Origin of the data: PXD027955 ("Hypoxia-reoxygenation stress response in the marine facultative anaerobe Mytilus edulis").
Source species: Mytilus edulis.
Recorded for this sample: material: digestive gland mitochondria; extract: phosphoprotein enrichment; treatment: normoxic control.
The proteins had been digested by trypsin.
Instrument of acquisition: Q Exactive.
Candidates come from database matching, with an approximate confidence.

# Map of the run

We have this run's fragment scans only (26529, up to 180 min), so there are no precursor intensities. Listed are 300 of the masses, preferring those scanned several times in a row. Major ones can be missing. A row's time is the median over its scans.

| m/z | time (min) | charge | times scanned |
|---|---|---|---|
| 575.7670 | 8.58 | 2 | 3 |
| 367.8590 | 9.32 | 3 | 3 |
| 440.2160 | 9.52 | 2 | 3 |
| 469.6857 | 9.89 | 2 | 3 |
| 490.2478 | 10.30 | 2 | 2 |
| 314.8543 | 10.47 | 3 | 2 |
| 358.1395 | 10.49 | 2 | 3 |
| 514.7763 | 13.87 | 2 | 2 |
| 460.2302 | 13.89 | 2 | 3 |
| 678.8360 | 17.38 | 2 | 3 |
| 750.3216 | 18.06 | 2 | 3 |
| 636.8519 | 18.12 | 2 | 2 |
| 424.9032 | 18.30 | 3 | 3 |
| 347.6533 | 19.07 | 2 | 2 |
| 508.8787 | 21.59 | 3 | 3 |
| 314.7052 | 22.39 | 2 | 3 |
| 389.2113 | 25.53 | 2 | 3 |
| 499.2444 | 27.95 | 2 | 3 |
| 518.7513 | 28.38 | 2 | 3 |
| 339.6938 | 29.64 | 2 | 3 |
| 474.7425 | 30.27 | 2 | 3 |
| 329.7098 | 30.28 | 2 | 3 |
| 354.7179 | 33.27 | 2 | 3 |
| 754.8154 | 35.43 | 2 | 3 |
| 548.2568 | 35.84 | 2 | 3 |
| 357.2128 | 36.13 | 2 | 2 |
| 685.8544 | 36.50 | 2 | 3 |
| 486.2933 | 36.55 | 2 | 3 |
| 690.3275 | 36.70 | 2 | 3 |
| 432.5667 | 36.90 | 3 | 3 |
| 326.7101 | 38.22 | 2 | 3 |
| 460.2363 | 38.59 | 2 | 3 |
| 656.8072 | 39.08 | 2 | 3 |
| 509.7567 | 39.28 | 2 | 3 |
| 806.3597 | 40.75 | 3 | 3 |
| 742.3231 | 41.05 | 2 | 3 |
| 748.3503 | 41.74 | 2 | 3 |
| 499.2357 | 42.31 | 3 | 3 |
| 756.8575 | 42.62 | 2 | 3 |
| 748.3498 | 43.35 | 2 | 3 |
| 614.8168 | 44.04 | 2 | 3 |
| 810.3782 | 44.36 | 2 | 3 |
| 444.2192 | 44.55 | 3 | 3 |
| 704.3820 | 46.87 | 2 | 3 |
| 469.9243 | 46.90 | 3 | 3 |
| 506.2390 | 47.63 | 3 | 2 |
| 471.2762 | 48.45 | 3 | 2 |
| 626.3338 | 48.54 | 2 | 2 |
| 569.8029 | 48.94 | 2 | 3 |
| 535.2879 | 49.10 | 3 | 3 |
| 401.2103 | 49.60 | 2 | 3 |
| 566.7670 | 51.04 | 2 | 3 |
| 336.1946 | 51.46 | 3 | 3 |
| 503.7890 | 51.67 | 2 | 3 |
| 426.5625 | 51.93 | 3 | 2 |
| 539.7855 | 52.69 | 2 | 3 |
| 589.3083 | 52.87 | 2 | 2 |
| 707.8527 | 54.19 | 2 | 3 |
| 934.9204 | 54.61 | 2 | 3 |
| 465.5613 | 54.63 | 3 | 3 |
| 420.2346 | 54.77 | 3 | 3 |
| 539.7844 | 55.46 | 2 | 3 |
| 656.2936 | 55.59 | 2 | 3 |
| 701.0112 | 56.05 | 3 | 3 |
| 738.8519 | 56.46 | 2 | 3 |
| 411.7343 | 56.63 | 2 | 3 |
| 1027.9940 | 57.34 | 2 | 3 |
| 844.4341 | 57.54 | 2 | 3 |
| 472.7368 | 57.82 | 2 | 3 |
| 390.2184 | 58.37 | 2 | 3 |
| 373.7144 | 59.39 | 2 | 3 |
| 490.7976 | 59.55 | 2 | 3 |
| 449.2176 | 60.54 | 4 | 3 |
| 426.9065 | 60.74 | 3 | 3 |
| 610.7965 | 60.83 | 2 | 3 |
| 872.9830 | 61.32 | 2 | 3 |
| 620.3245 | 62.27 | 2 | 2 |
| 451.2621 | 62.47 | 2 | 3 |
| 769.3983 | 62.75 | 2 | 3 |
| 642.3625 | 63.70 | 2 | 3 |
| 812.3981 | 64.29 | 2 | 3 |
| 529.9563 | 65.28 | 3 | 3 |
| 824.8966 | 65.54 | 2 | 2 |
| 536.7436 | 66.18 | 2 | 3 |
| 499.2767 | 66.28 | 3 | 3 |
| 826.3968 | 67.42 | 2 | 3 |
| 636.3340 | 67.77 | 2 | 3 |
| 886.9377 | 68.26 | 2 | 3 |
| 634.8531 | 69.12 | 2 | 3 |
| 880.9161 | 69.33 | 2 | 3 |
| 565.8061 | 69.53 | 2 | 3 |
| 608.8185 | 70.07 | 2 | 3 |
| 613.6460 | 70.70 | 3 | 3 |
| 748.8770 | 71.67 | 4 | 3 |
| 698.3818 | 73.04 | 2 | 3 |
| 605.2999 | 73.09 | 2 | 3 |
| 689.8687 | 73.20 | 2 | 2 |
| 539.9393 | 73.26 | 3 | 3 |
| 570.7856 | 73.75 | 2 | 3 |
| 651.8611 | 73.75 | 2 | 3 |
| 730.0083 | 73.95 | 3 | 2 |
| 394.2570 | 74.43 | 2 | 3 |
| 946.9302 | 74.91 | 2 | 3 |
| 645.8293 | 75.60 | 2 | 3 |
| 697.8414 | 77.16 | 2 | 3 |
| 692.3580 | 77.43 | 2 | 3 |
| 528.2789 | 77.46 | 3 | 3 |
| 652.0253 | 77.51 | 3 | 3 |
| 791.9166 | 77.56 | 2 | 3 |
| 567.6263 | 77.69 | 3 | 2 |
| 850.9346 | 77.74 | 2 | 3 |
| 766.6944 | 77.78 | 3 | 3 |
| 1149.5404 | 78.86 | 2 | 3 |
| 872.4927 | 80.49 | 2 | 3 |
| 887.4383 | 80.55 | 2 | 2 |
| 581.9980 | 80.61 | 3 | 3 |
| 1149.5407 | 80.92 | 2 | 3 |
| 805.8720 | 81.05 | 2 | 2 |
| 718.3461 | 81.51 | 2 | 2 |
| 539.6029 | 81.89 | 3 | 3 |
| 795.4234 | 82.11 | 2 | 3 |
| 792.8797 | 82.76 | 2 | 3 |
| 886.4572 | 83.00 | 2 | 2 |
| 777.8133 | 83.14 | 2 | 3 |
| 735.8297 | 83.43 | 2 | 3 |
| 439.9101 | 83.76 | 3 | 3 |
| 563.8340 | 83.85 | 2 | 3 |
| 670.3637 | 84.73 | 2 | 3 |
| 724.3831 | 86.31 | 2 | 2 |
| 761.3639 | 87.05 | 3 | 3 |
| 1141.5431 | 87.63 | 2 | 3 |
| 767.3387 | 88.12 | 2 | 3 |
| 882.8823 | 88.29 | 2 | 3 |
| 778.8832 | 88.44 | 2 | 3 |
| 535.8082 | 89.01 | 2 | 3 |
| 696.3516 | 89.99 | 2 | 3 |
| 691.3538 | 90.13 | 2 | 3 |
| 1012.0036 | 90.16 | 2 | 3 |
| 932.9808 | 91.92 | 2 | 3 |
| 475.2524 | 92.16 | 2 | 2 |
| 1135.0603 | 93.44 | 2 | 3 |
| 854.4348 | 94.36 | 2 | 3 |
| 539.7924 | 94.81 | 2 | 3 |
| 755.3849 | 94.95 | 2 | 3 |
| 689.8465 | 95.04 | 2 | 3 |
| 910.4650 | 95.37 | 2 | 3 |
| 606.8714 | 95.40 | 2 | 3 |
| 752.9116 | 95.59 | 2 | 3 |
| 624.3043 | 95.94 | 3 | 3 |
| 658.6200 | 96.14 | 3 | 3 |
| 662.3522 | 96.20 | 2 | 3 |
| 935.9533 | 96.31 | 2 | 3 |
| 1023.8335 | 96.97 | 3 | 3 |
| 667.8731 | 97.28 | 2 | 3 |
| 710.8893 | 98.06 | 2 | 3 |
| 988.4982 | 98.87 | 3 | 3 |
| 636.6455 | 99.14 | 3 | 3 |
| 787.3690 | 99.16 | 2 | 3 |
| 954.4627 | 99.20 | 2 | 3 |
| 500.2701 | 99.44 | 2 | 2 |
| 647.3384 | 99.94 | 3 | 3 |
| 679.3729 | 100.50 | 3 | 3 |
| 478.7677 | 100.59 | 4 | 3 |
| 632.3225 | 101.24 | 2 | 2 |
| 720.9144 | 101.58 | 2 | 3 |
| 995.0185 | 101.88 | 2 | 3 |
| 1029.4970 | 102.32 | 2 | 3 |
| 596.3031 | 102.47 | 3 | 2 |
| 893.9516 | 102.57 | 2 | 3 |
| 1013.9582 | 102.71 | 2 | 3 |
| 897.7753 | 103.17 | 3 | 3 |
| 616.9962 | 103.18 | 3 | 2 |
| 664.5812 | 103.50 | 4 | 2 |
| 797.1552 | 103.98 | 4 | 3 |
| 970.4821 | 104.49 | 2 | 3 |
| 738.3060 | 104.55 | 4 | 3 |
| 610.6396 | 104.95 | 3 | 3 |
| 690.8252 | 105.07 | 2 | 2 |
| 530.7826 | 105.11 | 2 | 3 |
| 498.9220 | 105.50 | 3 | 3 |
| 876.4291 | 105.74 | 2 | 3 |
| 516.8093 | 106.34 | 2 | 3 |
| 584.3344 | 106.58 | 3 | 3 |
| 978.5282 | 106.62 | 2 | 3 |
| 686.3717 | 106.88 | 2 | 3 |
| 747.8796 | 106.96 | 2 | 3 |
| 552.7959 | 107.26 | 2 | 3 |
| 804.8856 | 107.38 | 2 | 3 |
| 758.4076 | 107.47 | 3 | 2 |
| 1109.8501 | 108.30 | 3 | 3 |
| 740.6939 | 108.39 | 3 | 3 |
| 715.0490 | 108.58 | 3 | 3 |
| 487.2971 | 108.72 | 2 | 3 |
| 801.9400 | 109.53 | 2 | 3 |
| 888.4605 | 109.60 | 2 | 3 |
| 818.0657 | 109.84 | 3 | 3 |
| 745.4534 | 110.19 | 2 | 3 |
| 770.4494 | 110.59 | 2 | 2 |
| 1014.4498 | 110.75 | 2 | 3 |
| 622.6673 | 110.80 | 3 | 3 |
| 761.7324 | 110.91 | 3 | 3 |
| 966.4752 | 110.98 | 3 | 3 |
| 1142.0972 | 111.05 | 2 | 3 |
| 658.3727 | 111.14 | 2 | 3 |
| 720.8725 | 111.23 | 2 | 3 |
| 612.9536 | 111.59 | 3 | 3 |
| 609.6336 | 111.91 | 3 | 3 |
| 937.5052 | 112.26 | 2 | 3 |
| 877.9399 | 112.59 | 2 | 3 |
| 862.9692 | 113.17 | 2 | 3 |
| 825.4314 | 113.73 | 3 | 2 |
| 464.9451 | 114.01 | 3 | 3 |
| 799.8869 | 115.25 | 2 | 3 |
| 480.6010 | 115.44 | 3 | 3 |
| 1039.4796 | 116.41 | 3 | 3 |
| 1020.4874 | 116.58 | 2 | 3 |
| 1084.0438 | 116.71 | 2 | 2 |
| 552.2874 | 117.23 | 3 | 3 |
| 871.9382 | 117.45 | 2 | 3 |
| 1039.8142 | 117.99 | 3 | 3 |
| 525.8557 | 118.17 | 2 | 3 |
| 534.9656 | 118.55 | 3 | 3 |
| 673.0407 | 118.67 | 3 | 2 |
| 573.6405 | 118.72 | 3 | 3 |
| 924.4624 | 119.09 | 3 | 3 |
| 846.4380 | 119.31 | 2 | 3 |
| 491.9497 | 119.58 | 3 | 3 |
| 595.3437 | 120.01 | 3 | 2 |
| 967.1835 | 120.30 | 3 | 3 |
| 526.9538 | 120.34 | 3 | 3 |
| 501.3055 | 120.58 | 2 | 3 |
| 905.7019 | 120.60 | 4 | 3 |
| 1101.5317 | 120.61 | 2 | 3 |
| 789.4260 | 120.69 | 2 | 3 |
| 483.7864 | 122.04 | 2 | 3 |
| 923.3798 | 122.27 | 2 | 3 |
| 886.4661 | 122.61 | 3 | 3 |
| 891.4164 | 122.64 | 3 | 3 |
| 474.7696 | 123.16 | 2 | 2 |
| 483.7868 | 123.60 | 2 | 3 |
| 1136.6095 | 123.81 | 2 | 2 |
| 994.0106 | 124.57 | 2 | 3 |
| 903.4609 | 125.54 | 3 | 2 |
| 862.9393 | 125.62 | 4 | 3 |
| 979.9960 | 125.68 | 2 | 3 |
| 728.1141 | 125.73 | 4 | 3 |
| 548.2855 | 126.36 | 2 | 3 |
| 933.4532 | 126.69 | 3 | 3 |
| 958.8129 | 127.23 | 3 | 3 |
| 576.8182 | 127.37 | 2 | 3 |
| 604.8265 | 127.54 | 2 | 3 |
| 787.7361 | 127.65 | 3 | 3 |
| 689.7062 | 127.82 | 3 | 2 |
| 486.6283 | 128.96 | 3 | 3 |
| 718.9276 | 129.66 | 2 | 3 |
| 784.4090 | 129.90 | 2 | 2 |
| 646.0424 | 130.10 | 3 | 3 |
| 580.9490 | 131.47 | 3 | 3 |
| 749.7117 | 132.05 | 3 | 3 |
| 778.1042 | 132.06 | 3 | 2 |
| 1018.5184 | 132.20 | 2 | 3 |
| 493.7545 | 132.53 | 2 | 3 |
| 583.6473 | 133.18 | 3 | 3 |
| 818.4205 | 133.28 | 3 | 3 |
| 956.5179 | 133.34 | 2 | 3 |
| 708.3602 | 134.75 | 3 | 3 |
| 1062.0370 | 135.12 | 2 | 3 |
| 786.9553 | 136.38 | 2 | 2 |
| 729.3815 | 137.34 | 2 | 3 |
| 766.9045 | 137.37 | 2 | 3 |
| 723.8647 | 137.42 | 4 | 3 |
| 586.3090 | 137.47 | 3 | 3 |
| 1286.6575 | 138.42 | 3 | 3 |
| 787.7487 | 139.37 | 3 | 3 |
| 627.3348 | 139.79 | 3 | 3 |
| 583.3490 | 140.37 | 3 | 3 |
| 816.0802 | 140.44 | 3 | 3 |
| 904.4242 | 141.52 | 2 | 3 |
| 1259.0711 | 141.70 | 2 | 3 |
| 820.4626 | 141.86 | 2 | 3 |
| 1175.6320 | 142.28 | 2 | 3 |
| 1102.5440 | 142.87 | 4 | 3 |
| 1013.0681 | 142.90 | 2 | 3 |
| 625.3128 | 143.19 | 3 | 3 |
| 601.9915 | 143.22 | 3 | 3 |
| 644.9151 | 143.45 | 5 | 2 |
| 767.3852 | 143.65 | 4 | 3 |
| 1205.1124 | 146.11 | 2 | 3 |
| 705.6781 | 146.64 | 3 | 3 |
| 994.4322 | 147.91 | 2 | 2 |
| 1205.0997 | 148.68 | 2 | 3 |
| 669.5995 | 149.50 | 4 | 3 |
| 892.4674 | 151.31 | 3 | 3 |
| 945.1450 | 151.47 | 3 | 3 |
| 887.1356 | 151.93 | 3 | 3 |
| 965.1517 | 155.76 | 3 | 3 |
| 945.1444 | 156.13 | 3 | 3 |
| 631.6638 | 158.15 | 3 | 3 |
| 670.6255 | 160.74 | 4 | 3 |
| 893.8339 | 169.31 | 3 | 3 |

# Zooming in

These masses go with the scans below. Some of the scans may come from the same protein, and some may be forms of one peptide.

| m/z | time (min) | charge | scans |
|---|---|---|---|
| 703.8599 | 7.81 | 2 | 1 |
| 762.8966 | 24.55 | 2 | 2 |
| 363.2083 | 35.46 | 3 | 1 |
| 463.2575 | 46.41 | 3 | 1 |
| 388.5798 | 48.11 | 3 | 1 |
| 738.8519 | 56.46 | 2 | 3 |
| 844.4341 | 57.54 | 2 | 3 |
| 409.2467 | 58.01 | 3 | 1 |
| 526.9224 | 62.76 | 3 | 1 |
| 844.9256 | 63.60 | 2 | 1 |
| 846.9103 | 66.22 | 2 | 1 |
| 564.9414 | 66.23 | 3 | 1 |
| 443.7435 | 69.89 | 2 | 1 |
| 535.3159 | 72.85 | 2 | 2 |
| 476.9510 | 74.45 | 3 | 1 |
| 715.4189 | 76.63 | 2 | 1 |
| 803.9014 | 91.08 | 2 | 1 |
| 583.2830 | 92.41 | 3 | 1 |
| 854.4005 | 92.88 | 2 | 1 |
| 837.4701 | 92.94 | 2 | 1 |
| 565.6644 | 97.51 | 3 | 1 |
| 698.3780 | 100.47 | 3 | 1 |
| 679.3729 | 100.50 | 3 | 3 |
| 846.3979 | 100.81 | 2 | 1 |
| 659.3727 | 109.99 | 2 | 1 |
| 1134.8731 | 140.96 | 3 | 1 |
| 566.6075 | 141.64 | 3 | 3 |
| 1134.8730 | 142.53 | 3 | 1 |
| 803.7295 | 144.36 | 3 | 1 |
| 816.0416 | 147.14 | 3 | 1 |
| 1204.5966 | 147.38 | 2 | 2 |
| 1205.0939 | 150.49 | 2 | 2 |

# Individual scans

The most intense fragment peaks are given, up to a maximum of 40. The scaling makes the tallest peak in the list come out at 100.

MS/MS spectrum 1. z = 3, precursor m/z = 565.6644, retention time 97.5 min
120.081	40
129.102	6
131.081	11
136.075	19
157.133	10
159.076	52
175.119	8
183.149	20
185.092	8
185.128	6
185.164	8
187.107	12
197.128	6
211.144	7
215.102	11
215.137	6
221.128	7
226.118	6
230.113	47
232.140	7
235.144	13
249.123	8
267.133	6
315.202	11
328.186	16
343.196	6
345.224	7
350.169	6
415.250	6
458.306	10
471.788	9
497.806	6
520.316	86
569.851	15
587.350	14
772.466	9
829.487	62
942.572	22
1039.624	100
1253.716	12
Best candidate: TGAIVDVPIGK[Carbamidomethyl]EILGR - 0.90
Fragment matches: 175.119: y1 | 232.140: y2 | 345.224: y3 | 458.306: y4 | 587.350: y5 | 772.466: y6 | 829.487: y7 | 415.250: y7^2 | 942.572: y8 | 471.788: y8^2 | 1039.624: y9 | 520.316: y9^2 | 569.851: y10^2 | 1253.716: y11 | 159.076: b2 | 230.113: b3 | 343.196: b4 | 131.081: a2 | 315.202: a4 | 157.133: AI-CO internal | 183.149: PI-CO internal | 185.128: AI internal | 187.107: VD-CO internal | 197.128: VP internal | 211.144: PI internal | 215.102: VD internal | 328.186: IVD internal

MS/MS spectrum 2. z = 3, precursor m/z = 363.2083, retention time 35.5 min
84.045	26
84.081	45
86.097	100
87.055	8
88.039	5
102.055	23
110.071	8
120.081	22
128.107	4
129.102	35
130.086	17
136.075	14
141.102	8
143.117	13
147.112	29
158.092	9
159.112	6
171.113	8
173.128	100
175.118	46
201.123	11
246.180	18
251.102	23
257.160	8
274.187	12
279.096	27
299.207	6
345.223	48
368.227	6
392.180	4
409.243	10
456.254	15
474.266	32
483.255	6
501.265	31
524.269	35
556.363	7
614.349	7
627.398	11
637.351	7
Best candidate: KAVSDLEAVR - 0.99
Fragment matches: 175.118: y1 | 274.187: y2 | 345.223: y3 | 474.266: y4 | 299.207: b3 | 501.265: b5 | 614.349: b6 | 158.092: y1-NH3 | 257.160: y2-NH3 | 456.254: y4-H2O | 141.102: b3-H2O^2 | 368.227: b4-H2O | 483.255: b5-H2O | 84.045: imm. E-H2O | 84.081: imm. K-NH3 | 86.097: imm. L/I | 88.039: imm. D | 102.055: imm. E

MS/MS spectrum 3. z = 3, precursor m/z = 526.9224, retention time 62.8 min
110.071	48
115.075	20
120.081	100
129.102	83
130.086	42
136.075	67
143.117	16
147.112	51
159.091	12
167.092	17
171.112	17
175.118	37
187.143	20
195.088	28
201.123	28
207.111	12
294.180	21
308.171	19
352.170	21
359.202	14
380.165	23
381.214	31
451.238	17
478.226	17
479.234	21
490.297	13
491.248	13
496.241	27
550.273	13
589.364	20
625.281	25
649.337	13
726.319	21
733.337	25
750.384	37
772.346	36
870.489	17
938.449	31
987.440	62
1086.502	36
Best candidate: LGQGHVSQFEDSFK - 0.99
Fragment matches: 147.112: y1 | 294.180: y2 | 381.214: y3 | 496.241: y4 | 625.281: y5 | 772.346: y6 | 987.440: y8 | 1086.502: y9 | 733.337: y13^2 | 171.112: b2 | 129.102: y1-H2O | 130.086: y1-NH3 | 478.226: y4-H2O | 143.117: a2 | 167.092: GH-CO internal | 195.088: GH internal | 380.165: GQGH internal | 110.071: imm. H | 120.081: imm. F

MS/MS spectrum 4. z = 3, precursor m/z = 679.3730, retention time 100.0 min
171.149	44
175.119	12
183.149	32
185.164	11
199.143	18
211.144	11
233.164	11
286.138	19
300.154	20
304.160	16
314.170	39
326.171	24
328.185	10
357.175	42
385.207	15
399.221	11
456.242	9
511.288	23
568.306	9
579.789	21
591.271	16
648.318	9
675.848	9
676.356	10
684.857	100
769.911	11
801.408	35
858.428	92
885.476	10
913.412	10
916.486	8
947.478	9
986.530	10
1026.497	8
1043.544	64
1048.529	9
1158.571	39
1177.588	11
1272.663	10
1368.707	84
Best candidate: VVDALGIPIDGKGPLGTEER - 0.99
Fragment matches: 175.119: y1 | 304.160: y2 | 591.271: y5 | 801.408: y7 | 858.428: y8 | 986.530: y9 | 1043.544: y10 | 1158.571: y11 | 579.789: y11^2 | 1368.707: y13 | 684.857: y13^2 | 769.911: y15^2 | 199.143: b2 | 314.170: b3 | 385.207: b4 | 675.848: y13-H2O^2 | 171.149: a2 | 183.149: IP-CO internal | 211.144: IP internal | 286.138: VDA internal | 300.154: DAL internal | 326.171: PID internal | 357.175: DALG internal | 399.221: VDAL internal | 511.288: PIDGK internal | 568.306: PIDGKG internal | 676.356: y13-H2O^2+i

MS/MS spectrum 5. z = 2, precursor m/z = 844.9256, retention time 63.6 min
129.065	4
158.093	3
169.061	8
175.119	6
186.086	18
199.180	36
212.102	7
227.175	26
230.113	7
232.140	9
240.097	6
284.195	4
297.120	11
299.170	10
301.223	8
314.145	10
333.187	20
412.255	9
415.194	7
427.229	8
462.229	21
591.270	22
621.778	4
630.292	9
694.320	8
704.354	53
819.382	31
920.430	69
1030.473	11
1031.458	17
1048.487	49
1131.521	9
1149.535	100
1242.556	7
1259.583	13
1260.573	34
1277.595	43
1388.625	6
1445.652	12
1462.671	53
Best candidate: ILGQQTQTN[Deamidated]LEETGR - 0.99
Fragment matches: 175.119: y1 | 232.140: y2 | 333.187: y3 | 462.229: y4 | 591.270: y5 | 704.354: y6 | 819.382: y7 | 920.430: y8 | 1048.487: y9 | 1149.535: y10 | 1277.595: y11 | 1462.671: y13 | 227.175: b2 | 284.195: b3 | 412.255: b4 | 158.093: y1-NH3 | 1030.473: y9-H2O | 1031.458: y9-NH3 | 1131.521: y10-H2O | 1259.583: y11-H2O | 1260.573: y11-NH3 | 630.292: y11-H2O^2 | 1388.625: y12-NH3 | 694.320: y12-H2O^2 | 1445.652: y13-NH3 | 199.180: a2 | 186.086: GQ internal | 212.102: QT-H2O internal | 230.113: QT internal | 299.170: LGQ internal | 314.145: GQQ internal | 415.194: GQQT internal | 427.229: LGQQ internal

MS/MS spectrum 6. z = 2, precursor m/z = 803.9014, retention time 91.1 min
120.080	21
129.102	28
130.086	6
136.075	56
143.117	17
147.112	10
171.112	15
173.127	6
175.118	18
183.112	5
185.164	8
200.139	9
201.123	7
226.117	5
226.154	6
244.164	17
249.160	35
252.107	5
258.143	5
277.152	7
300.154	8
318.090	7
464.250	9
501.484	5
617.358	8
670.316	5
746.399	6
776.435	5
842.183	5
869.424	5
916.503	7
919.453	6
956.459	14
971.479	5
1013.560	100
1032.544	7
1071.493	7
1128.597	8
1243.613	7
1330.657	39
Best candidate: LYSDDPGLEVTIER - 0.99
Fragment matches: 175.118: y1 | 617.358: y5 | 746.399: y6 | 916.503: y8 | 1013.560: y9 | 1128.597: y10 | 1243.613: y11 | 1330.657: y12 | 277.152: b2 | 1071.493: b10-H2O | 249.160: a2 | 143.117: GL-CO internal | 171.112: GL internal | 173.127: VT-CO internal | 183.112: VT-H2O internal | 201.123: VT internal | 300.154: GLE internal | 318.090: SDD internal | 136.075: imm. Y

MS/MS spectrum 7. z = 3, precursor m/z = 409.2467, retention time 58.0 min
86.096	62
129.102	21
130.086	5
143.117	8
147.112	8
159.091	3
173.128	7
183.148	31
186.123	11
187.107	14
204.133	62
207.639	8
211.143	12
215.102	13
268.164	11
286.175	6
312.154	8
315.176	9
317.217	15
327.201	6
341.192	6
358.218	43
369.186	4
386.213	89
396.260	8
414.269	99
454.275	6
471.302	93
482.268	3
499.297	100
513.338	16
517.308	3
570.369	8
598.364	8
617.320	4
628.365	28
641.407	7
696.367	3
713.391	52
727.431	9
Best candidate: RTGAIVDVPIGK - 0.99
Fragment matches: 147.112: y1 | 204.133: y2 | 317.217: y3 | 414.269: y4 | 207.639: y4^2 | 513.338: y5 | 628.365: y6 | 727.431: y7 | 315.176: b3 | 386.213: b4 | 499.297: b5 | 598.364: b6 | 713.391: b7 | 129.102: y1-H2O | 130.086: y1-NH3 | 186.123: y2-H2O | 187.107: y2-NH3 | 396.260: y4-H2O | 369.186: b4-NH3 | 482.268: b5-NH3 | 696.367: b7-NH3 | 358.218: a4 | 471.302: a5 | 570.369: a6 | 183.148: PI-CO internal | 211.143: PI internal | 215.102: VD internal | 268.164: PIG internal | 312.154: DVP internal | 86.096: imm. L/I

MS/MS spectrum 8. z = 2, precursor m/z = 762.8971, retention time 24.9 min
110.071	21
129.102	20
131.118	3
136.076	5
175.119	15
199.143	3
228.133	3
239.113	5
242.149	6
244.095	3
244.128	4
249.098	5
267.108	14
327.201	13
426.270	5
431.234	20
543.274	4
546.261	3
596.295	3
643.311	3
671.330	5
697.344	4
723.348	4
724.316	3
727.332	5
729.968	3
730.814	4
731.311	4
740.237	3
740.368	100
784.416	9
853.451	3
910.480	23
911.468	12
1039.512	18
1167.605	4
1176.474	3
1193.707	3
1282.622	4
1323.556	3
Best candidate: no confident match

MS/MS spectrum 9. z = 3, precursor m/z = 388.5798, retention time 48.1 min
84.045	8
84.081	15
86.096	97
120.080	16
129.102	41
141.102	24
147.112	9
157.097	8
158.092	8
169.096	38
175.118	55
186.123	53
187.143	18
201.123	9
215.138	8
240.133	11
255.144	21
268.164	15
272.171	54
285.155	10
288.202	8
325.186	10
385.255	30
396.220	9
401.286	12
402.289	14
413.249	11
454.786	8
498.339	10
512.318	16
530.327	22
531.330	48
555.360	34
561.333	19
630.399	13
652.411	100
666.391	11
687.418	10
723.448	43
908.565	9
Best candidate: VGVK[Carbamidomethyl]APGIIPR - 0.90
Fragment matches: 175.118: y1 | 272.171: y2 | 385.255: y3 | 498.339: y4 | 555.360: y5 | 652.411: y6 | 723.448: y7 | 908.565: y8 | 454.786: y8^2 | 157.097: b2 | 512.318: b5 | 666.391: b7 | 158.092: y1-NH3 | 255.144: y2-NH3 | 325.186: b7-NH3^2 | 129.102: a2 | 141.102: AP-CO internal | 169.096: AP internal | 268.164: PGI internal | 413.249: GVK[Carbamidomethyl]A internal | 86.096: imm. L/I

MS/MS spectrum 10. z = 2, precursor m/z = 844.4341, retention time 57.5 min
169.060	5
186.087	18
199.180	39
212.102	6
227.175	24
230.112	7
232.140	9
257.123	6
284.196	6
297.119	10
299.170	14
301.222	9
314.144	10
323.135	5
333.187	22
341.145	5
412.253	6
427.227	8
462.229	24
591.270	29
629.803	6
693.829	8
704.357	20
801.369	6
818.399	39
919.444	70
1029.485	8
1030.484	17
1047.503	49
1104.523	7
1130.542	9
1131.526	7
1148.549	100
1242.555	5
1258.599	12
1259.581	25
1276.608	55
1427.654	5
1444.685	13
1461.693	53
Relative to scan 5, this peptide measures about 0.98 Da lighter. Shared peaks include that scan's b2, b3, b4, y2, y3, y4, y5 and y6. Shifted by that mass: that scan's y7 to 818.399, y8 to 919.444, y9 to 1047.503, y10 to 1148.549, y11 to 1276.608.
Best candidate: ILGQQTQTNLEETGR - 0.99
Fragment matches: 232.140: y2 | 333.187: y3 | 462.229: y4 | 591.270: y5 | 704.357: y6 | 818.399: y7 | 919.444: y8 | 1047.503: y9 | 1148.549: y10 | 1276.608: y11 | 1461.693: y13 | 227.175: b2 | 284.196: b3 | 412.253: b4 | 801.369: y7-NH3 | 1029.485: y9-H2O | 1030.484: y9-NH3 | 1130.542: y10-H2O | 1131.526: y10-NH3 | 1258.599: y11-H2O | 1259.581: y11-NH3 | 629.803: y11-H2O^2 | 693.829: y12-H2O^2 | 199.180: a2 | 186.087: GQ internal | 212.102: QT-H2O internal | 230.112: QT internal | 257.123: QQ internal | 299.170: LGQ internal | 314.144: GQQ internal | 427.227: LGQQ internal

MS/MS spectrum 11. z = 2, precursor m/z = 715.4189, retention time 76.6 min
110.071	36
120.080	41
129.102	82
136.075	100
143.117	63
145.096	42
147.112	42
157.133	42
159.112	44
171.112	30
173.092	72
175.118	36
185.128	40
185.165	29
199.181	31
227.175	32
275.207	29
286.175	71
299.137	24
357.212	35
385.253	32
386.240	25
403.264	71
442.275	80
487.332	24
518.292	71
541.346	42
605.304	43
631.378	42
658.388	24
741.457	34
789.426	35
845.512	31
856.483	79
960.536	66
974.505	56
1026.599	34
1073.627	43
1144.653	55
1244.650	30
Best candidate: TAIAIDTIIN[Deamidated]QKK - 0.99
Fragment matches: 147.112: y1 | 275.207: y2 | 403.264: y3 | 518.292: y4 | 631.378: y5 | 845.512: y7 | 960.536: y8 | 1144.653: y10 | 173.092: b2 | 286.175: b3 | 357.212: b4 | 129.102: y1-H2O | 385.253: y3-H2O | 386.240: y3-NH3 | 145.096: a2

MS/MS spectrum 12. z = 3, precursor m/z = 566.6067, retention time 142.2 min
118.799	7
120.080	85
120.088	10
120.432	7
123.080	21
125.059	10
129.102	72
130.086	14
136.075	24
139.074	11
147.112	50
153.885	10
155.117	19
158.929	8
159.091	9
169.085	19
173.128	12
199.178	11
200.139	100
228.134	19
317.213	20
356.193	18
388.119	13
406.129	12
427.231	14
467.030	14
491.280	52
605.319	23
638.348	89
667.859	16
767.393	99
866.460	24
Best candidate: NIQAEEM[Oxidation]VEFSSGLK - 0.99
Fragment matches: 147.112: y1 | 317.213: y3 | 491.280: y5 | 638.348: y6 | 767.393: y7 | 866.460: y8 | 228.134: b2 | 356.193: b3 | 427.231: b4 | 129.102: y1-H2O | 130.086: y1-NH3 | 200.139: a2 | 388.119: EEM[Oxidation]-H2O internal | 406.129: EEM[Oxidation] internal | 120.080: imm. F

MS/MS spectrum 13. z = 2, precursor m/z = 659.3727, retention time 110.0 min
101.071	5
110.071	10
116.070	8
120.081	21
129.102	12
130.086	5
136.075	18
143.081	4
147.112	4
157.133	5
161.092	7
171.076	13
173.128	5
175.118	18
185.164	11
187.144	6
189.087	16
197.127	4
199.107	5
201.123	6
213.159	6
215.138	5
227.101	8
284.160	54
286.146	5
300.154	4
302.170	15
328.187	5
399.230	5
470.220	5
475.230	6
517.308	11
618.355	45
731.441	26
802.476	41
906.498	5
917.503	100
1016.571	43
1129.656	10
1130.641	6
Best candidate: STLVDAITTLQR - 0.99
Fragment matches: 175.118: y1 | 517.308: y4 | 618.355: y5 | 731.441: y6 | 802.476: y7 | 917.503: y8 | 1016.571: y9 | 1129.656: y10 | 189.087: b2 | 302.170: b3 | 399.230: y3-NH3 | 171.076: b2-H2O | 284.160: b3-H2O | 161.092: a2 | 185.164: LV-CO internal | 187.144: TL-CO internal | 197.127: TL-H2O internal | 213.159: LV internal | 215.138: TL internal | 300.154: DAI internal | 328.187: LVD internal | 101.071: imm. Q

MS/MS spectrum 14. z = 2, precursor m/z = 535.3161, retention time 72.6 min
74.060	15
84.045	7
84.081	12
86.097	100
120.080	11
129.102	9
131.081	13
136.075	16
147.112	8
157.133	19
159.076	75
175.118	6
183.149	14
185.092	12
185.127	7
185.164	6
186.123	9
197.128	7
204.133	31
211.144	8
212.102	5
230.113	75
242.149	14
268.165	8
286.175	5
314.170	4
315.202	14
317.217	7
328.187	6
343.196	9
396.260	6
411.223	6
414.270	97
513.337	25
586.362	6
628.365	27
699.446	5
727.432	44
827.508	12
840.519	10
Compared with scan 7, the neutral mass is about 156.10 Da lighter. The peaks in common include that scan's y1, y2, y3, y4, y5, y6 and y7. Shifted by that mass: that scan's b3 to 159.076 (b2 here), b4 to 230.113 (b3 here), b5 to 343.196 (b4 here).
Best candidate: TGAIVDVPIGK - 0.99
Fragment matches: 147.112: y1 | 204.133: y2 | 317.217: y3 | 414.270: y4 | 513.337: y5 | 628.365: y6 | 727.432: y7 | 840.519: y8 | 159.076: b2 | 230.113: b3 | 343.196: b4 | 129.102: y1-H2O | 186.123: y2-H2O | 396.260: y4-H2O | 212.102: b3-H2O | 74.060: a1 | 131.081: a2 | 315.202: a4 | 157.133: AI-CO internal | 183.149: PI-CO internal | 185.127: AI internal | 197.128: VP internal | 211.144: PI internal | 242.149: GAI internal | 268.165: PIG internal | 314.170: VDV internal | 328.187: IVD internal | 411.223: VDVP internal | 84.081: imm. K-NH3 | 86.097: imm. L/I

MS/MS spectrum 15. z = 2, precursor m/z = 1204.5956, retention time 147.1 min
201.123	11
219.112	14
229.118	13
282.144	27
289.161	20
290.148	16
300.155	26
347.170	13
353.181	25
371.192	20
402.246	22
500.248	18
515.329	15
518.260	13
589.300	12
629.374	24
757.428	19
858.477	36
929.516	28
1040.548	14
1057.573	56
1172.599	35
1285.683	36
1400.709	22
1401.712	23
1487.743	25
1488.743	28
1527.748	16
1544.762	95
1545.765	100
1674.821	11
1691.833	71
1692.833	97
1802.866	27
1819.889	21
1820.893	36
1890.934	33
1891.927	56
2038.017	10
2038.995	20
Best candidate: EVAAFAQFGSDLDQATQNLLNR - 0.99
Fragment matches: 289.161: y2 | 402.246: y3 | 515.329: y4 | 629.374: y5 | 757.428: y6 | 858.477: y7 | 929.516: y8 | 1057.573: y9 | 1172.599: y10 | 1285.683: y11 | 1400.709: y12 | 1487.743: y13 | 1544.762: y14 | 1691.833: y15 | 1819.889: y16 | 1890.934: y17 | 229.118: b2 | 300.155: b3 | 371.192: b4 | 518.260: b5 | 589.300: b6 | 1040.548: y9-NH3 | 1527.748: y14-NH3 | 1802.866: y16-NH3 | 282.144: b3-H2O | 353.181: b4-H2O | 500.248: b5-H2O | 201.123: a2 | 219.112: AF internal | 290.148: AAF internal | 347.170: FAQ internal | 1401.712: y12+i | 1488.743: y13+i | 1545.765: y14+i | 1692.833: y15+i | 1820.893: y16+i | 1891.927: y17+i

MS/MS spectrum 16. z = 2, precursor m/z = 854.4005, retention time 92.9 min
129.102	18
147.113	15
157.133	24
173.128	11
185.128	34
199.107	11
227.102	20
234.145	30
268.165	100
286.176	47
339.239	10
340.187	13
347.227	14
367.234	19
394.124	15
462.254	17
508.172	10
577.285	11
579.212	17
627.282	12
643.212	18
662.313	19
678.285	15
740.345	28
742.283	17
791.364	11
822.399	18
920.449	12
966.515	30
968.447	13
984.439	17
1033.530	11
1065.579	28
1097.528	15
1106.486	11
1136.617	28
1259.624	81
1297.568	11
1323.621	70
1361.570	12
Best candidate: DN[Deamidated]GM[Oxidation]HAVIIYDDLSK - 0.90
Fragment matches: 147.113: y1 | 234.145: y2 | 347.227: y3 | 462.254: y4 | 577.285: y5 | 740.345: y6 | 966.515: y8 | 1065.579: y9 | 1136.617: y10 | 643.212: b6 | 742.283: b7 | 968.447: b9 | 1361.570: b12 | 129.102: y1-H2O | 579.212: b6-CH4SO | 678.285: b7-CH4SO | 791.364: b8-CH4SO | 1297.568: b12-CH4SO | 822.399: parent-CH4SO^2 | 394.124: YDD internal

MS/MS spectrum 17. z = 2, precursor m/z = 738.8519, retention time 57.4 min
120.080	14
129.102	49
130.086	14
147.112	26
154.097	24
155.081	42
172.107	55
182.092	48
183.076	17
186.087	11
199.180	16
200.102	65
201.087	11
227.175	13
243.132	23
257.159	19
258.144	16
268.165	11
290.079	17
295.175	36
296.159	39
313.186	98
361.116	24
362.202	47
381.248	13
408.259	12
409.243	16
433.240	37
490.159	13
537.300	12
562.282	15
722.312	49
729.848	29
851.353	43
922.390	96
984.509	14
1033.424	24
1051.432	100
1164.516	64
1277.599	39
Best candidate: QALLEAEC[Carbamidomethyl]EASQK - 0.99
Fragment matches: 147.112: y1 | 362.202: y3 | 433.240: y4 | 562.282: y5 | 722.312: y6 | 851.353: y7 | 922.390: y8 | 1051.432: y9 | 1164.516: y10 | 1277.599: y11 | 200.102: b2 | 313.186: b3 | 129.102: y1-H2O | 130.086: y1-NH3 | 257.159: y2-H2O | 258.144: y2-NH3 | 1033.424: y9-H2O | 182.092: b2-H2O | 183.076: b2-NH3 | 295.175: b3-H2O | 296.159: b3-NH3 | 408.259: b4-H2O | 409.243: b4-NH3 | 537.300: b5-H2O | 172.107: a2 | 729.848: parent-H2O^2 | 199.180: LL-CO internal | 201.087: EA internal | 227.175: LL internal | 243.132: LE internal | 290.079: EC[Carbamidomethyl] internal | 361.116: AEC[Carbamidomethyl] internal | 490.159: EAEC[Carbamidomethyl] internal

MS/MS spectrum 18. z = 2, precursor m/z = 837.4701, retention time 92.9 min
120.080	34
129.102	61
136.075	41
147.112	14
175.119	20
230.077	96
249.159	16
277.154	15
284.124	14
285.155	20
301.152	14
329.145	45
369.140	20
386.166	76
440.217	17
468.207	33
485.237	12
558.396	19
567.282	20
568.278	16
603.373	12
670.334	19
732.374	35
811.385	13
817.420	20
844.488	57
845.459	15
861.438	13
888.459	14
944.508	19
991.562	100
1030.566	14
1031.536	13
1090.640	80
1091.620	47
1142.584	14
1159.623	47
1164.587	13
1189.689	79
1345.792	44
Best candidate: DNVGVVVFGNDK[Carbamidomethyl]LIK - 0.70; or none of these - 0.30
Fragment matches: 147.112: y1 | 558.396: y4 | 844.488: y7 | 991.562: y8 | 1189.689: y10 | 1345.792: y12 | 230.077: b2 | 329.145: b3 | 386.166: b4 | 485.237: b5 | 129.102: y1-H2O | 369.140: b4-NH3 | 468.207: b5-NH3 | 567.282: b6-NH3 | 301.152: a3 | 120.080: imm. F

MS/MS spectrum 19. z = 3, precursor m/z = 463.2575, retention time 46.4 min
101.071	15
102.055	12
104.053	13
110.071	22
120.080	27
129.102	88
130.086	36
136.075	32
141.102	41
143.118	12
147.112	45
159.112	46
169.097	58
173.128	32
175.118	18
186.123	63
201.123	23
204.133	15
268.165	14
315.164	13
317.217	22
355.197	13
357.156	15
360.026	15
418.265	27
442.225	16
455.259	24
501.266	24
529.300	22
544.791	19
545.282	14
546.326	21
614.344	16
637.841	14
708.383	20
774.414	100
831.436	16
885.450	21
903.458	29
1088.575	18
Best candidate: ISVK[Carbamidomethyl]EPMQTGIK - 0.75; or none of these - 0.25
Fragment matches: 147.112: y1 | 317.217: y3 | 159.112: y3^2 | 418.265: y4 | 546.326: y5 | 774.414: y7 | 903.458: y8 | 1088.575: y9 | 544.791: y9^2 | 637.841: y11^2 | 201.123: b2 | 614.344: b5 | 129.102: y1-H2O | 130.086: y1-NH3 | 529.300: y5-NH3 | 885.450: y8-H2O | 173.128: a2 | 315.164: K[Carbamidomethyl]E internal | 357.156: PMQ internal | 501.266: SVK[Carbamidomethyl]E internal | 101.071: imm. Q | 102.055: imm. E | 104.053: imm. M

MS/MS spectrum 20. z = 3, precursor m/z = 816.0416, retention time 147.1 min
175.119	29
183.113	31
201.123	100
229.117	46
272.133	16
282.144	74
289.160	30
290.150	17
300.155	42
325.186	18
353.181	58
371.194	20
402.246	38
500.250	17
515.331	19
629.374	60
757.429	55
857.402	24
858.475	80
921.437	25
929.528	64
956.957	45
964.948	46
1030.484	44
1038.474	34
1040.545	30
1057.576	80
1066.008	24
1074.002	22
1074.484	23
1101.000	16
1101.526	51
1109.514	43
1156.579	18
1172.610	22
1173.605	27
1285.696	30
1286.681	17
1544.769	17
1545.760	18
Relative to scan 15, the neutral mass is about 37.93 Da heavier. Recurring here: that scan's y4, y5, y6, y7, y8, y9, y10 and y11.
Best candidate: EVAAFAQFGSDLDQATQNLLNR + a calcium ion in place of two protons (+37.947 Da) (site open) - 0.90
Fragment matches: 175.119: y1 | 289.160: y2 | 402.246: y3 | 515.331: y4 | 629.374: y5 | 757.429: y6 | 858.475: y7 | 929.528: y8 | 1057.576: y9 | 1172.610: y10 | 1285.696: y11 | 964.948: y17^2 | 1038.474: y18^2 | 1074.002: y19^2 | 1109.514: y20^2 | 229.117: b2 | 300.155: b3 | 371.194: b4 | 921.437: b9 | 272.133: y2-NH3 | 1040.545: y9-NH3 | 1101.000: y20-NH3^2 | 282.144: b3-H2O | 353.181: b4-H2O | 500.250: b5-H2O | 201.123: a2 | 290.150: AAF internal | 1173.605: y10+i

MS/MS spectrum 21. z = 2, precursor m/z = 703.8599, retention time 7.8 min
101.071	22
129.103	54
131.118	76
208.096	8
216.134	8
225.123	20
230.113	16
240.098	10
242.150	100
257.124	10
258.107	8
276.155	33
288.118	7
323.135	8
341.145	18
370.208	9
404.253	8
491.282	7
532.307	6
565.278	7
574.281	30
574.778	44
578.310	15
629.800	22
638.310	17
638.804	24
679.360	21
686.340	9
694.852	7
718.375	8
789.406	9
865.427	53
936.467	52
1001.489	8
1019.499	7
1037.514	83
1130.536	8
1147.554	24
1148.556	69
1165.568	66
Best candidate: LQQTAGETSSKKE - 0.99
Fragment matches: 276.155: y2 | 404.253: y3 | 491.282: y4 | 578.310: y5 | 679.360: y6 | 865.427: y8 | 936.467: y9 | 1037.514: y10 | 1165.568: y11 | 242.150: b2 | 370.208: b3 | 1019.499: y10-H2O | 1147.554: y11-H2O | 574.281: y11-H2O^2 | 574.778: y11-NH3^2 | 638.310: y12-H2O^2 | 638.804: y12-NH3^2 | 225.123: b2-NH3 | 694.852: parent-H2O^2 | 216.134: SK internal | 230.113: QT internal | 240.098: AGE-H2O internal | 257.124: QQ internal | 258.107: AGE internal | 288.118: GET internal | 101.071: imm. Q

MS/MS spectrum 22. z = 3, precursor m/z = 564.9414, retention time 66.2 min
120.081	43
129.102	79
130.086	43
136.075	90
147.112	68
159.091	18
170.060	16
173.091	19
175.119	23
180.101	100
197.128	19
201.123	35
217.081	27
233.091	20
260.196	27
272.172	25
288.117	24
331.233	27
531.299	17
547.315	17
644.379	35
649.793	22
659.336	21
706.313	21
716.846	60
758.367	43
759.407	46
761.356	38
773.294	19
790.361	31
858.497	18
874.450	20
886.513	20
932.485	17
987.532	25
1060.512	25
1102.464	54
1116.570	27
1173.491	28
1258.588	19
Best candidate: YNDALEEVDLKNNR - 0.90; or LM[Oxidation]DENREEITDALK - 0.05
Different peptides fit this precursor.
Fragment matches for the first candidate: 175.119: y1 | 531.299: y4 | 644.379: y5 | 759.407: y6 | 987.532: y8 | 1116.570: y9 | 706.313: b6 | 136.075: imm. Y

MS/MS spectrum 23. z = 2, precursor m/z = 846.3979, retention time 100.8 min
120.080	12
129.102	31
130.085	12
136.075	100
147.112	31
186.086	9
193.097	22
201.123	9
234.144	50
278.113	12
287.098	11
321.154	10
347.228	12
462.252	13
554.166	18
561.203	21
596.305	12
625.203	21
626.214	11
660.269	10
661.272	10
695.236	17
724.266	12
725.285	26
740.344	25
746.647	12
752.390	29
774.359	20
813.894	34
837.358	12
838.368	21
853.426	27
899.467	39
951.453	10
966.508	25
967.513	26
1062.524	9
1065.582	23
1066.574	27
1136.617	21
Best candidate: DN[Deamidated]GMHAVIIYDDLSK - 0.45; or DNGMHAVIIYDDLSK isolated at M+1 - 0.20; or none of these - 0.35
Deamidation and a 13C precursor both add about 1 Da.
Fragment matches for the first candidate: 147.112: y1 | 234.144: y2 | 347.228: y3 | 462.252: y4 | 740.344: y6 | 853.426: y7 | 966.508: y8 | 1065.582: y9 | 1136.617: y10 | 129.102: y1-H2O | 130.085: y1-NH3 | 136.075: imm. Y | 967.513: y8+i

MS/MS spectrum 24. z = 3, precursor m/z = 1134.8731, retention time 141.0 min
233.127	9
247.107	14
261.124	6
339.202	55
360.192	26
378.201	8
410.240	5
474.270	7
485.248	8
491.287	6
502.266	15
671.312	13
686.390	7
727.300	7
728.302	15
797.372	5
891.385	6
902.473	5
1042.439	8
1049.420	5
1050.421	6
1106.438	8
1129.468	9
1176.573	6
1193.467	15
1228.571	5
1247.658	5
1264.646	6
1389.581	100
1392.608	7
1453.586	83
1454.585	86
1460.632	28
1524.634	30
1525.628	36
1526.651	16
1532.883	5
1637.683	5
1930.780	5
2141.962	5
Best candidate: YTIIVSATASDAAPLQYLAPYSGC[Carbamidomethyl]AM[Oxidation]GEYFR - 0.90
Fragment matches: 485.248: y3 | 671.312: y5 | 1049.420: y8 | 1106.438: y9 | 1193.467: y10 | 1453.586: y12 | 727.300: y12^2 | 1524.634: y13 | 1637.683: y14 | 378.201: b3 | 491.287: b4 | 1264.646: b13 | 1042.439: y9-CH4SO | 1129.468: y10-CH4SO | 1389.581: y12-CH4SO | 1460.632: y13-CH4SO | 247.107: b2-H2O | 360.192: b3-H2O | 339.202: PLQ internal | 410.240: APLQ internal | 502.266: PLQY internal | 686.390: PLQYLA internal | 1050.421: y8+i | 1454.585: y12+i | 1525.628: y13+i

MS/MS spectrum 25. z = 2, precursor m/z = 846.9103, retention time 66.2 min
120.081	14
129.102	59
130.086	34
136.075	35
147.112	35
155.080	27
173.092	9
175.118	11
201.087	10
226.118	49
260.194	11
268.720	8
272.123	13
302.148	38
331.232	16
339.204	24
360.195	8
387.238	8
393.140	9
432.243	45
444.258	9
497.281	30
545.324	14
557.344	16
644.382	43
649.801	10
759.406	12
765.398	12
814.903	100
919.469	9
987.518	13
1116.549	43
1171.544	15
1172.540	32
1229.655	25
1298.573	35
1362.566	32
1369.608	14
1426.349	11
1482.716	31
The same neutral mass as scan 22, at another charge and at about the same time. The peaks in common include that scan's y1, y5, y6, y8 and y9.
Best candidate: YNDALEEVDLKNNR - 0.99
Fragment matches: 175.118: y1 | 644.382: y5 | 759.406: y6 | 987.518: y8 | 1116.549: y9 | 1229.655: y10 | 393.140: b3 | 136.075: imm. Y

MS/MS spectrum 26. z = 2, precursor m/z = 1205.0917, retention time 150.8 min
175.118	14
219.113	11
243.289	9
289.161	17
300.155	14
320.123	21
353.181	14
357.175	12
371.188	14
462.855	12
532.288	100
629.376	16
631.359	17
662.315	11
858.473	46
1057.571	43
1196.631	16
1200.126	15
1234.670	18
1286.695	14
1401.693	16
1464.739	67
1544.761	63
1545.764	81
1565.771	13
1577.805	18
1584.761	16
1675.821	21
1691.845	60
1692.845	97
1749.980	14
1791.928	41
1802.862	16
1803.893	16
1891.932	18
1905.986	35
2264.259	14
Best candidate: EVAAFAQFGSDLDQATQNLLNR isolated at M+1 - 0.70; or EVAAFAQ[Deamidated]FGSDLDQATQNLLNR - 0.15
Fragment matches for the first candidate: 175.118: y1 | 289.161: y2 | 629.376: y5 | 858.473: y7 | 1057.571: y9 | 1544.761: y14 | 300.155: b3 | 371.188: b4 | 1802.862: y16-NH3 | 353.181: b4-H2O | 357.175: LDQ internal | 1545.764: y14+i

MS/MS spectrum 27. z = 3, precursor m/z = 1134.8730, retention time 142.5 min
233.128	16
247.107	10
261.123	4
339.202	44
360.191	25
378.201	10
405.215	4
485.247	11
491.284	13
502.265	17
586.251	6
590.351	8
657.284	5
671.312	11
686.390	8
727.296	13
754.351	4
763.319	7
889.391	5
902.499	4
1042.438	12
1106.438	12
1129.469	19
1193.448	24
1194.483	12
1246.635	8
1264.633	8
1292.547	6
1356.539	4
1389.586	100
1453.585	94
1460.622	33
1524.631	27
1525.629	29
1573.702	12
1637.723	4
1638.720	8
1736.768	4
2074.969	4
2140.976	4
The same precursor as scan 24, but 2 min later. Recurring here: that scan's b13, y3, y5, y9, y10, y12, y12^2 and y13.
Best candidate: YTIIVSATASDAAPLQYLAPYSGC[Carbamidomethyl]AM[Oxidation]GEYFR - 0.90
Fragment matches: 485.247: y3 | 671.312: y5 | 889.391: y7 | 1106.438: y9 | 1193.448: y10 | 1356.539: y11 | 1453.585: y12 | 727.296: y12^2 | 1524.631: y13 | 1637.723: y14 | 378.201: b3 | 491.284: b4 | 590.351: b5 | 1264.633: b13 | 754.351: y6-CH4SO | 1042.438: y9-CH4SO | 1129.469: y10-CH4SO | 1389.586: y12-CH4SO | 1460.622: y13-CH4SO | 1573.702: y14-CH4SO | 1736.768: y15-CH4SO | 2074.969: y18-CH4SO | 247.107: b2-H2O | 360.191: b3-H2O | 902.499: b9-H2O | 1246.635: b13-H2O | 233.128: PY-CO internal | 261.123: PY internal | 339.202: PLQ internal | 405.215: LQY internal | 502.265: PLQY internal | 686.390: PLQYLA internal | 1525.629: y13+i

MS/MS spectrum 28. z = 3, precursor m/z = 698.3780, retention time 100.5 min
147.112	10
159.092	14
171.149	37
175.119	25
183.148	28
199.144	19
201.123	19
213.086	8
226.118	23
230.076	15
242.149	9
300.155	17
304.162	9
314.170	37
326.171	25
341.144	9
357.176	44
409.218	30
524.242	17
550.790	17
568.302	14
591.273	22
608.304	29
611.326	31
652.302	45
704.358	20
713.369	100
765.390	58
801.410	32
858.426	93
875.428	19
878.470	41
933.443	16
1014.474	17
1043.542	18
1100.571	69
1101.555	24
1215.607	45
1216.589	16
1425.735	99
Against scan 4, the neutral mass is about 57.01 Da heavier. The peaks in common include scan 4's b2, b3, y1, y2, y5, y7 and y8. Shifted by that mass, divided by the ion's charge: that scan's y9 to 1043.542, y10 to 1100.571, y11 to 1215.607, y11^2 to 608.304, y13 to 1425.735.
Best candidate: VVDALGIPIDGK[Carbamidomethyl]GPLGTEER - 0.90
Fragment matches: 175.119: y1 | 304.162: y2 | 591.273: y5 | 704.358: y6 | 801.410: y7 | 858.426: y8 | 1043.542: y9 | 1100.571: y10 | 550.790: y10^2 | 1215.607: y11 | 608.304: y11^2 | 1425.735: y13 | 713.369: y13^2 | 199.144: b2 | 314.170: b3 | 171.149: a2 | 242.149: ALG internal | 300.155: DAL internal | 326.171: PID internal | 357.176: DALG internal

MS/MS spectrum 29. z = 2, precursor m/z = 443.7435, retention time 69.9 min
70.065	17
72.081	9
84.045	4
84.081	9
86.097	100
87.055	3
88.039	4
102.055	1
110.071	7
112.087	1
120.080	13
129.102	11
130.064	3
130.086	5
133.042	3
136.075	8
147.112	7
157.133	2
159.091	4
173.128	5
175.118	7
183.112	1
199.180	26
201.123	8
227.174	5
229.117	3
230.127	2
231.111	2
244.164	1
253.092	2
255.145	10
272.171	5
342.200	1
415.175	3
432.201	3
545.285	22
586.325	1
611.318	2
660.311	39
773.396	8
Best candidate: LLDLC[Carbamidomethyl]PR - 0.99
Fragment matches: 175.118: y1 | 272.171: y2 | 432.201: y3 | 545.285: y4 | 660.311: y5 | 773.396: y6 | 227.174: b2 | 342.200: b3 | 255.145: y2-NH3 | 415.175: y3-NH3 | 199.180: a2 | 201.123: LD-CO internal | 229.117: LD internal | 70.065: imm. P | 86.097: imm. L/I | 88.039: imm. D | 112.087: imm. R-NH3 | 133.042: imm. C(cam)

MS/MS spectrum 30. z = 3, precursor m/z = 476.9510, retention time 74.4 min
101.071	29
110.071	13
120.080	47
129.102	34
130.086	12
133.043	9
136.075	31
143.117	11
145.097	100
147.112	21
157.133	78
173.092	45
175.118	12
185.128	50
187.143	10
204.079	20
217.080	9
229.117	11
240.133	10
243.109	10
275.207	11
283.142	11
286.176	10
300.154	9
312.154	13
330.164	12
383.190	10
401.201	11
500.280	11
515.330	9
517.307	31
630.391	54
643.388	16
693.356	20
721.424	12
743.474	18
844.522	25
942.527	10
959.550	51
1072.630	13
Against scan 11, the neutral mass is about 0.99 Da lighter. Recurring here: scan 11's b2, b3, y1 and y2. Moved by the same mass: that scan's y4 to 517.307, y5 to 630.391, y7 to 844.522, y8 to 959.550.
Best candidate: TAIAIDTIINQKK - 0.99
Fragment matches: 147.112: y1 | 275.207: y2 | 517.307: y4 | 630.391: y5 | 743.474: y6 | 844.522: y7 | 959.550: y8 | 1072.630: y9 | 173.092: b2 | 286.176: b3 | 129.102: y1-H2O | 130.086: y1-NH3 | 500.280: y4-NH3 | 942.527: y8-NH3 | 145.097: a2 | 157.133: AI-CO internal | 185.128: AI internal | 217.080: DT internal | 229.117: ID internal | 243.109: NQ internal | 300.154: AID internal | 312.154: IDT-H2O internal | 330.164: IDT internal | 401.201: AIDT internal | 101.071: imm. Q

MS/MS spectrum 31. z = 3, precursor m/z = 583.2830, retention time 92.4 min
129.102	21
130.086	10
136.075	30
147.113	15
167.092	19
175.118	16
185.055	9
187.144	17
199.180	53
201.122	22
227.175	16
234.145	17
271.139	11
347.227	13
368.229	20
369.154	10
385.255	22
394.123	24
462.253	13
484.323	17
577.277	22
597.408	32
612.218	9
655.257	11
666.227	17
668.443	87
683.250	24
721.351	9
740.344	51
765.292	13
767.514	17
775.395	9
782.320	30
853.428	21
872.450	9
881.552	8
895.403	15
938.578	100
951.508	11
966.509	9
Best candidate: DNGMH[Carbamidomethyl]AVIIYDDLSK - 0.45; or DNGM[Carbamidomethyl]HAVIIYDDLSK - 0.15; or D[Carbamidomethyl]NGMHAVIIYDDLSK - 0.05; or none of these - 0.35
Positional isomers that this scan does not fully resolve.
Fragment matches for the first candidate: 147.113: y1 | 234.145: y2 | 347.227: y3 | 462.253: y4 | 577.277: y5 | 740.344: y6 | 853.428: y7 | 966.509: y8 | 612.218: b5 | 683.250: b6 | 782.320: b7 | 895.403: b8 | 129.102: y1-H2O | 130.086: y1-NH3 | 666.227: b6-NH3 | 765.292: b7-NH3 | 655.257: a6 | 394.123: YDD internal | 136.075: imm. Y

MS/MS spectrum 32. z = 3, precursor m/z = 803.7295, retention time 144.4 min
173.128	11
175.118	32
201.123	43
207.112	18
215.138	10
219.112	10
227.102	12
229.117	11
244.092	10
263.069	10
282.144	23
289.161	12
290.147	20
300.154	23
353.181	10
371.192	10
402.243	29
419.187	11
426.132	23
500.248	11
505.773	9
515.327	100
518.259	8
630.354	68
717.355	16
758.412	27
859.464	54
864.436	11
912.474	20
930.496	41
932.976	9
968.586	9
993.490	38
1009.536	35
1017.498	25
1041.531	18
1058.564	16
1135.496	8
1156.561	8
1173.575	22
Against scan 15, the neutral mass is about 0.99 Da heavier. The peaks in common include scan 15's b2, b3, b4, b5, y2, y3 and y4. Shifted by that mass: that scan's y5 to 630.354, y6 to 758.412, y7 to 859.464, y8 to 930.496, y9 to 1058.564.
Best candidate: EVAAFAQFGSDLDQATQN[Deamidated]LLNR - 0.99
Fragment matches: 175.118: y1 | 289.161: y2 | 402.243: y3 | 515.327: y4 | 630.354: y5 | 758.412: y6 | 859.464: y7 | 930.496: y8 | 1058.564: y9 | 1173.575: y10 | 229.117: b2 | 300.154: b3 | 371.192: b4 | 518.259: b5 | 717.355: b7 | 1041.531: y9-NH3 | 1156.561: y10-NH3 | 282.144: b3-H2O | 353.181: b4-H2O | 500.248: b5-H2O | 201.123: a2 | 219.112: AF internal | 244.092: DQ internal | 290.147: AAF internal

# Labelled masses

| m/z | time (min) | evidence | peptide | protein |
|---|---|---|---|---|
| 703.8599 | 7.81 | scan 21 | LQQTAGETSSKKE | Endoplasmic reticulum transmembrane protein (A0A8S3S1G2) |
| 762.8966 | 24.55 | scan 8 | unknown | - |
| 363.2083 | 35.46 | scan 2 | KAVSDLEAVR | Endoplasmic reticulum transmembrane protein (A0A8S3S1G2) |
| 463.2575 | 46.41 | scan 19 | ISVK[Carbamidomethyl]EPMQTGIK (uncertain) | ATP synthase subunit alpha (A0A8S3UNN8), if the peptide is right |
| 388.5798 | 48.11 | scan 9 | VGVK[Carbamidomethyl]APGIIPR | ATP synthase subunit alpha (A0A8S3UNN8) |
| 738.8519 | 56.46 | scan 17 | QALLEAEC[Carbamidomethyl]EASQK | Endoplasmic reticulum transmembrane protein (A0A8S3S1G2) |
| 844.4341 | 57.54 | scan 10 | ILGQQTQTNLEETGR | ATP synthase subunit alpha (A0A8S3UNN8) |
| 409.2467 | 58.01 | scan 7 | RTGAIVDVPIGK | ATP synthase subunit alpha (A0A8S3UNN8) |
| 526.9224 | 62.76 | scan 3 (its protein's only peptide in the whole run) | LGQGHVSQFEDSFK | SLC7A9_15 (A0A8S3QRY0) (rests on one peptide) |
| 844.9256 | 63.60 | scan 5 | ILGQQTQTN[Deamidated]LEETGR | ATP synthase subunit alpha (A0A8S3UNN8) |
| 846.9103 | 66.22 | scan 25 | YNDALEEVDLKNNR | Endoplasmic reticulum transmembrane protein (A0A8S3S1G2) |
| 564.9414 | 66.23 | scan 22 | YNDALEEVDLKNNR | Endoplasmic reticulum transmembrane protein (A0A8S3S1G2) |
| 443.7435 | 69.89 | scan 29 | LLDLC[Carbamidomethyl]PR | PI4KA (A0A8S3TXU0) |
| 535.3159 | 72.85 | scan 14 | TGAIVDVPIGK | ATP synthase subunit alpha (A0A8S3UNN8) |
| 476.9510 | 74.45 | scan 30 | TAIAIDTIINQKK | ATP synthase subunit alpha (A0A8S3UNN8) |
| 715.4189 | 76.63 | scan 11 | TAIAIDTIIN[Deamidated]QKK | ATP synthase subunit alpha (A0A8S3UNN8) |
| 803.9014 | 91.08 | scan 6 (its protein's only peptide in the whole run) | LYSDDPGLEVTIER | Transporter (A0A8S3SZQ8) (rests on one peptide) |
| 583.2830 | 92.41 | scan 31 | DNGMH[Carbamidomethyl]AVIIYDDLSK (only a guess) | ATP synthase subunit alpha (A0A8S3UNN8), if the peptide is right |
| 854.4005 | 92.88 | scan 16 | DN[Deamidated]GM[Oxidation]HAVIIYDDLSK | ATP synthase subunit alpha (A0A8S3UNN8) |
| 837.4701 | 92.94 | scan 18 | DNVGVVVFGNDK[Carbamidomethyl]LIK (uncertain) | ATP synthase subunit alpha (A0A8S3UNN8), if the peptide is right |
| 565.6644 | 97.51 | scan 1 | TGAIVDVPIGK[Carbamidomethyl]EILGR | ATP synthase subunit alpha (A0A8S3UNN8) |
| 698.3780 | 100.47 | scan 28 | VVDALGIPIDGK[Carbamidomethyl]GPLGTEER | ATP synthase subunit alpha (A0A8S3UNN8) |
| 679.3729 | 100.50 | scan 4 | VVDALGIPIDGKGPLGTEER | ATP synthase subunit alpha (A0A8S3UNN8) |
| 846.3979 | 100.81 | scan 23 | DN[Deamidated]GMHAVIIYDDLSK (only a guess) | ATP synthase subunit alpha (A0A8S3UNN8), if the peptide is right |
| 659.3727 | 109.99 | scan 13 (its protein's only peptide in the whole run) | STLVDAITTLQR | C1QL (A0A8S3TIN2) (rests on one peptide) |
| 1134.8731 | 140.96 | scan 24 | YTIIVSATASDAAPLQYLAPYSGC[Carbamidomethyl]AM[Oxidation]GEYFR | ATP synthase subunit alpha (A0A8S3UNN8) |
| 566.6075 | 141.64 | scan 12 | NIQAEEM[Oxidation]VEFSSGLK | ATP synthase subunit alpha (A0A8S3UNN8) |
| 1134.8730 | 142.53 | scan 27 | YTIIVSATASDAAPLQYLAPYSGC[Carbamidomethyl]AM[Oxidation]GEYFR | ATP synthase subunit alpha (A0A8S3UNN8) |
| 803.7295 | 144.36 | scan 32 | EVAAFAQFGSDLDQATQN[Deamidated]LLNR | ATP synthase subunit alpha (A0A8S3UNN8) |
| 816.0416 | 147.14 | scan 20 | EVAAFAQFGSDLDQATQNLLNR with a calcium ion in place of two protons (+37.947 Da) (unlocalised) | ATP synthase subunit alpha (A0A8S3UNN8) |
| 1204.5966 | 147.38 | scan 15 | EVAAFAQFGSDLDQATQNLLNR | ATP synthase subunit alpha (A0A8S3UNN8) |
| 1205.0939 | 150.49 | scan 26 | EVAAFAQFGSDLDQATQNLLNR isolated at M+1 (modification uncertain) | ATP synthase subunit alpha (A0A8S3UNN8) |

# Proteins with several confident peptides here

- Scans 1, 4, 5, 7, 9, 10, 11, 12, 14, 15, 16, 20, 24, 26, 27, 28, 30 and 32: 11 peptides of ATP synthase subunit alpha (MEDL_55948, A0A8S3UNN8). These scans cover residues 57-71, 88-102, 132-168, 171-181, 218-230, 270-315 and 441-462 of its 552 residues. Scans 18, 19, 23 and 31 may belong here too.
- Scans 2, 17, 21, 22 and 25: 4 peptides of Endoplasmic reticulum transmembrane protein (MEDL_29477, A0A8S3S1G2). These scans cover residues 54-67, 107-119, 174-183 and 203-215 of its 215 residues.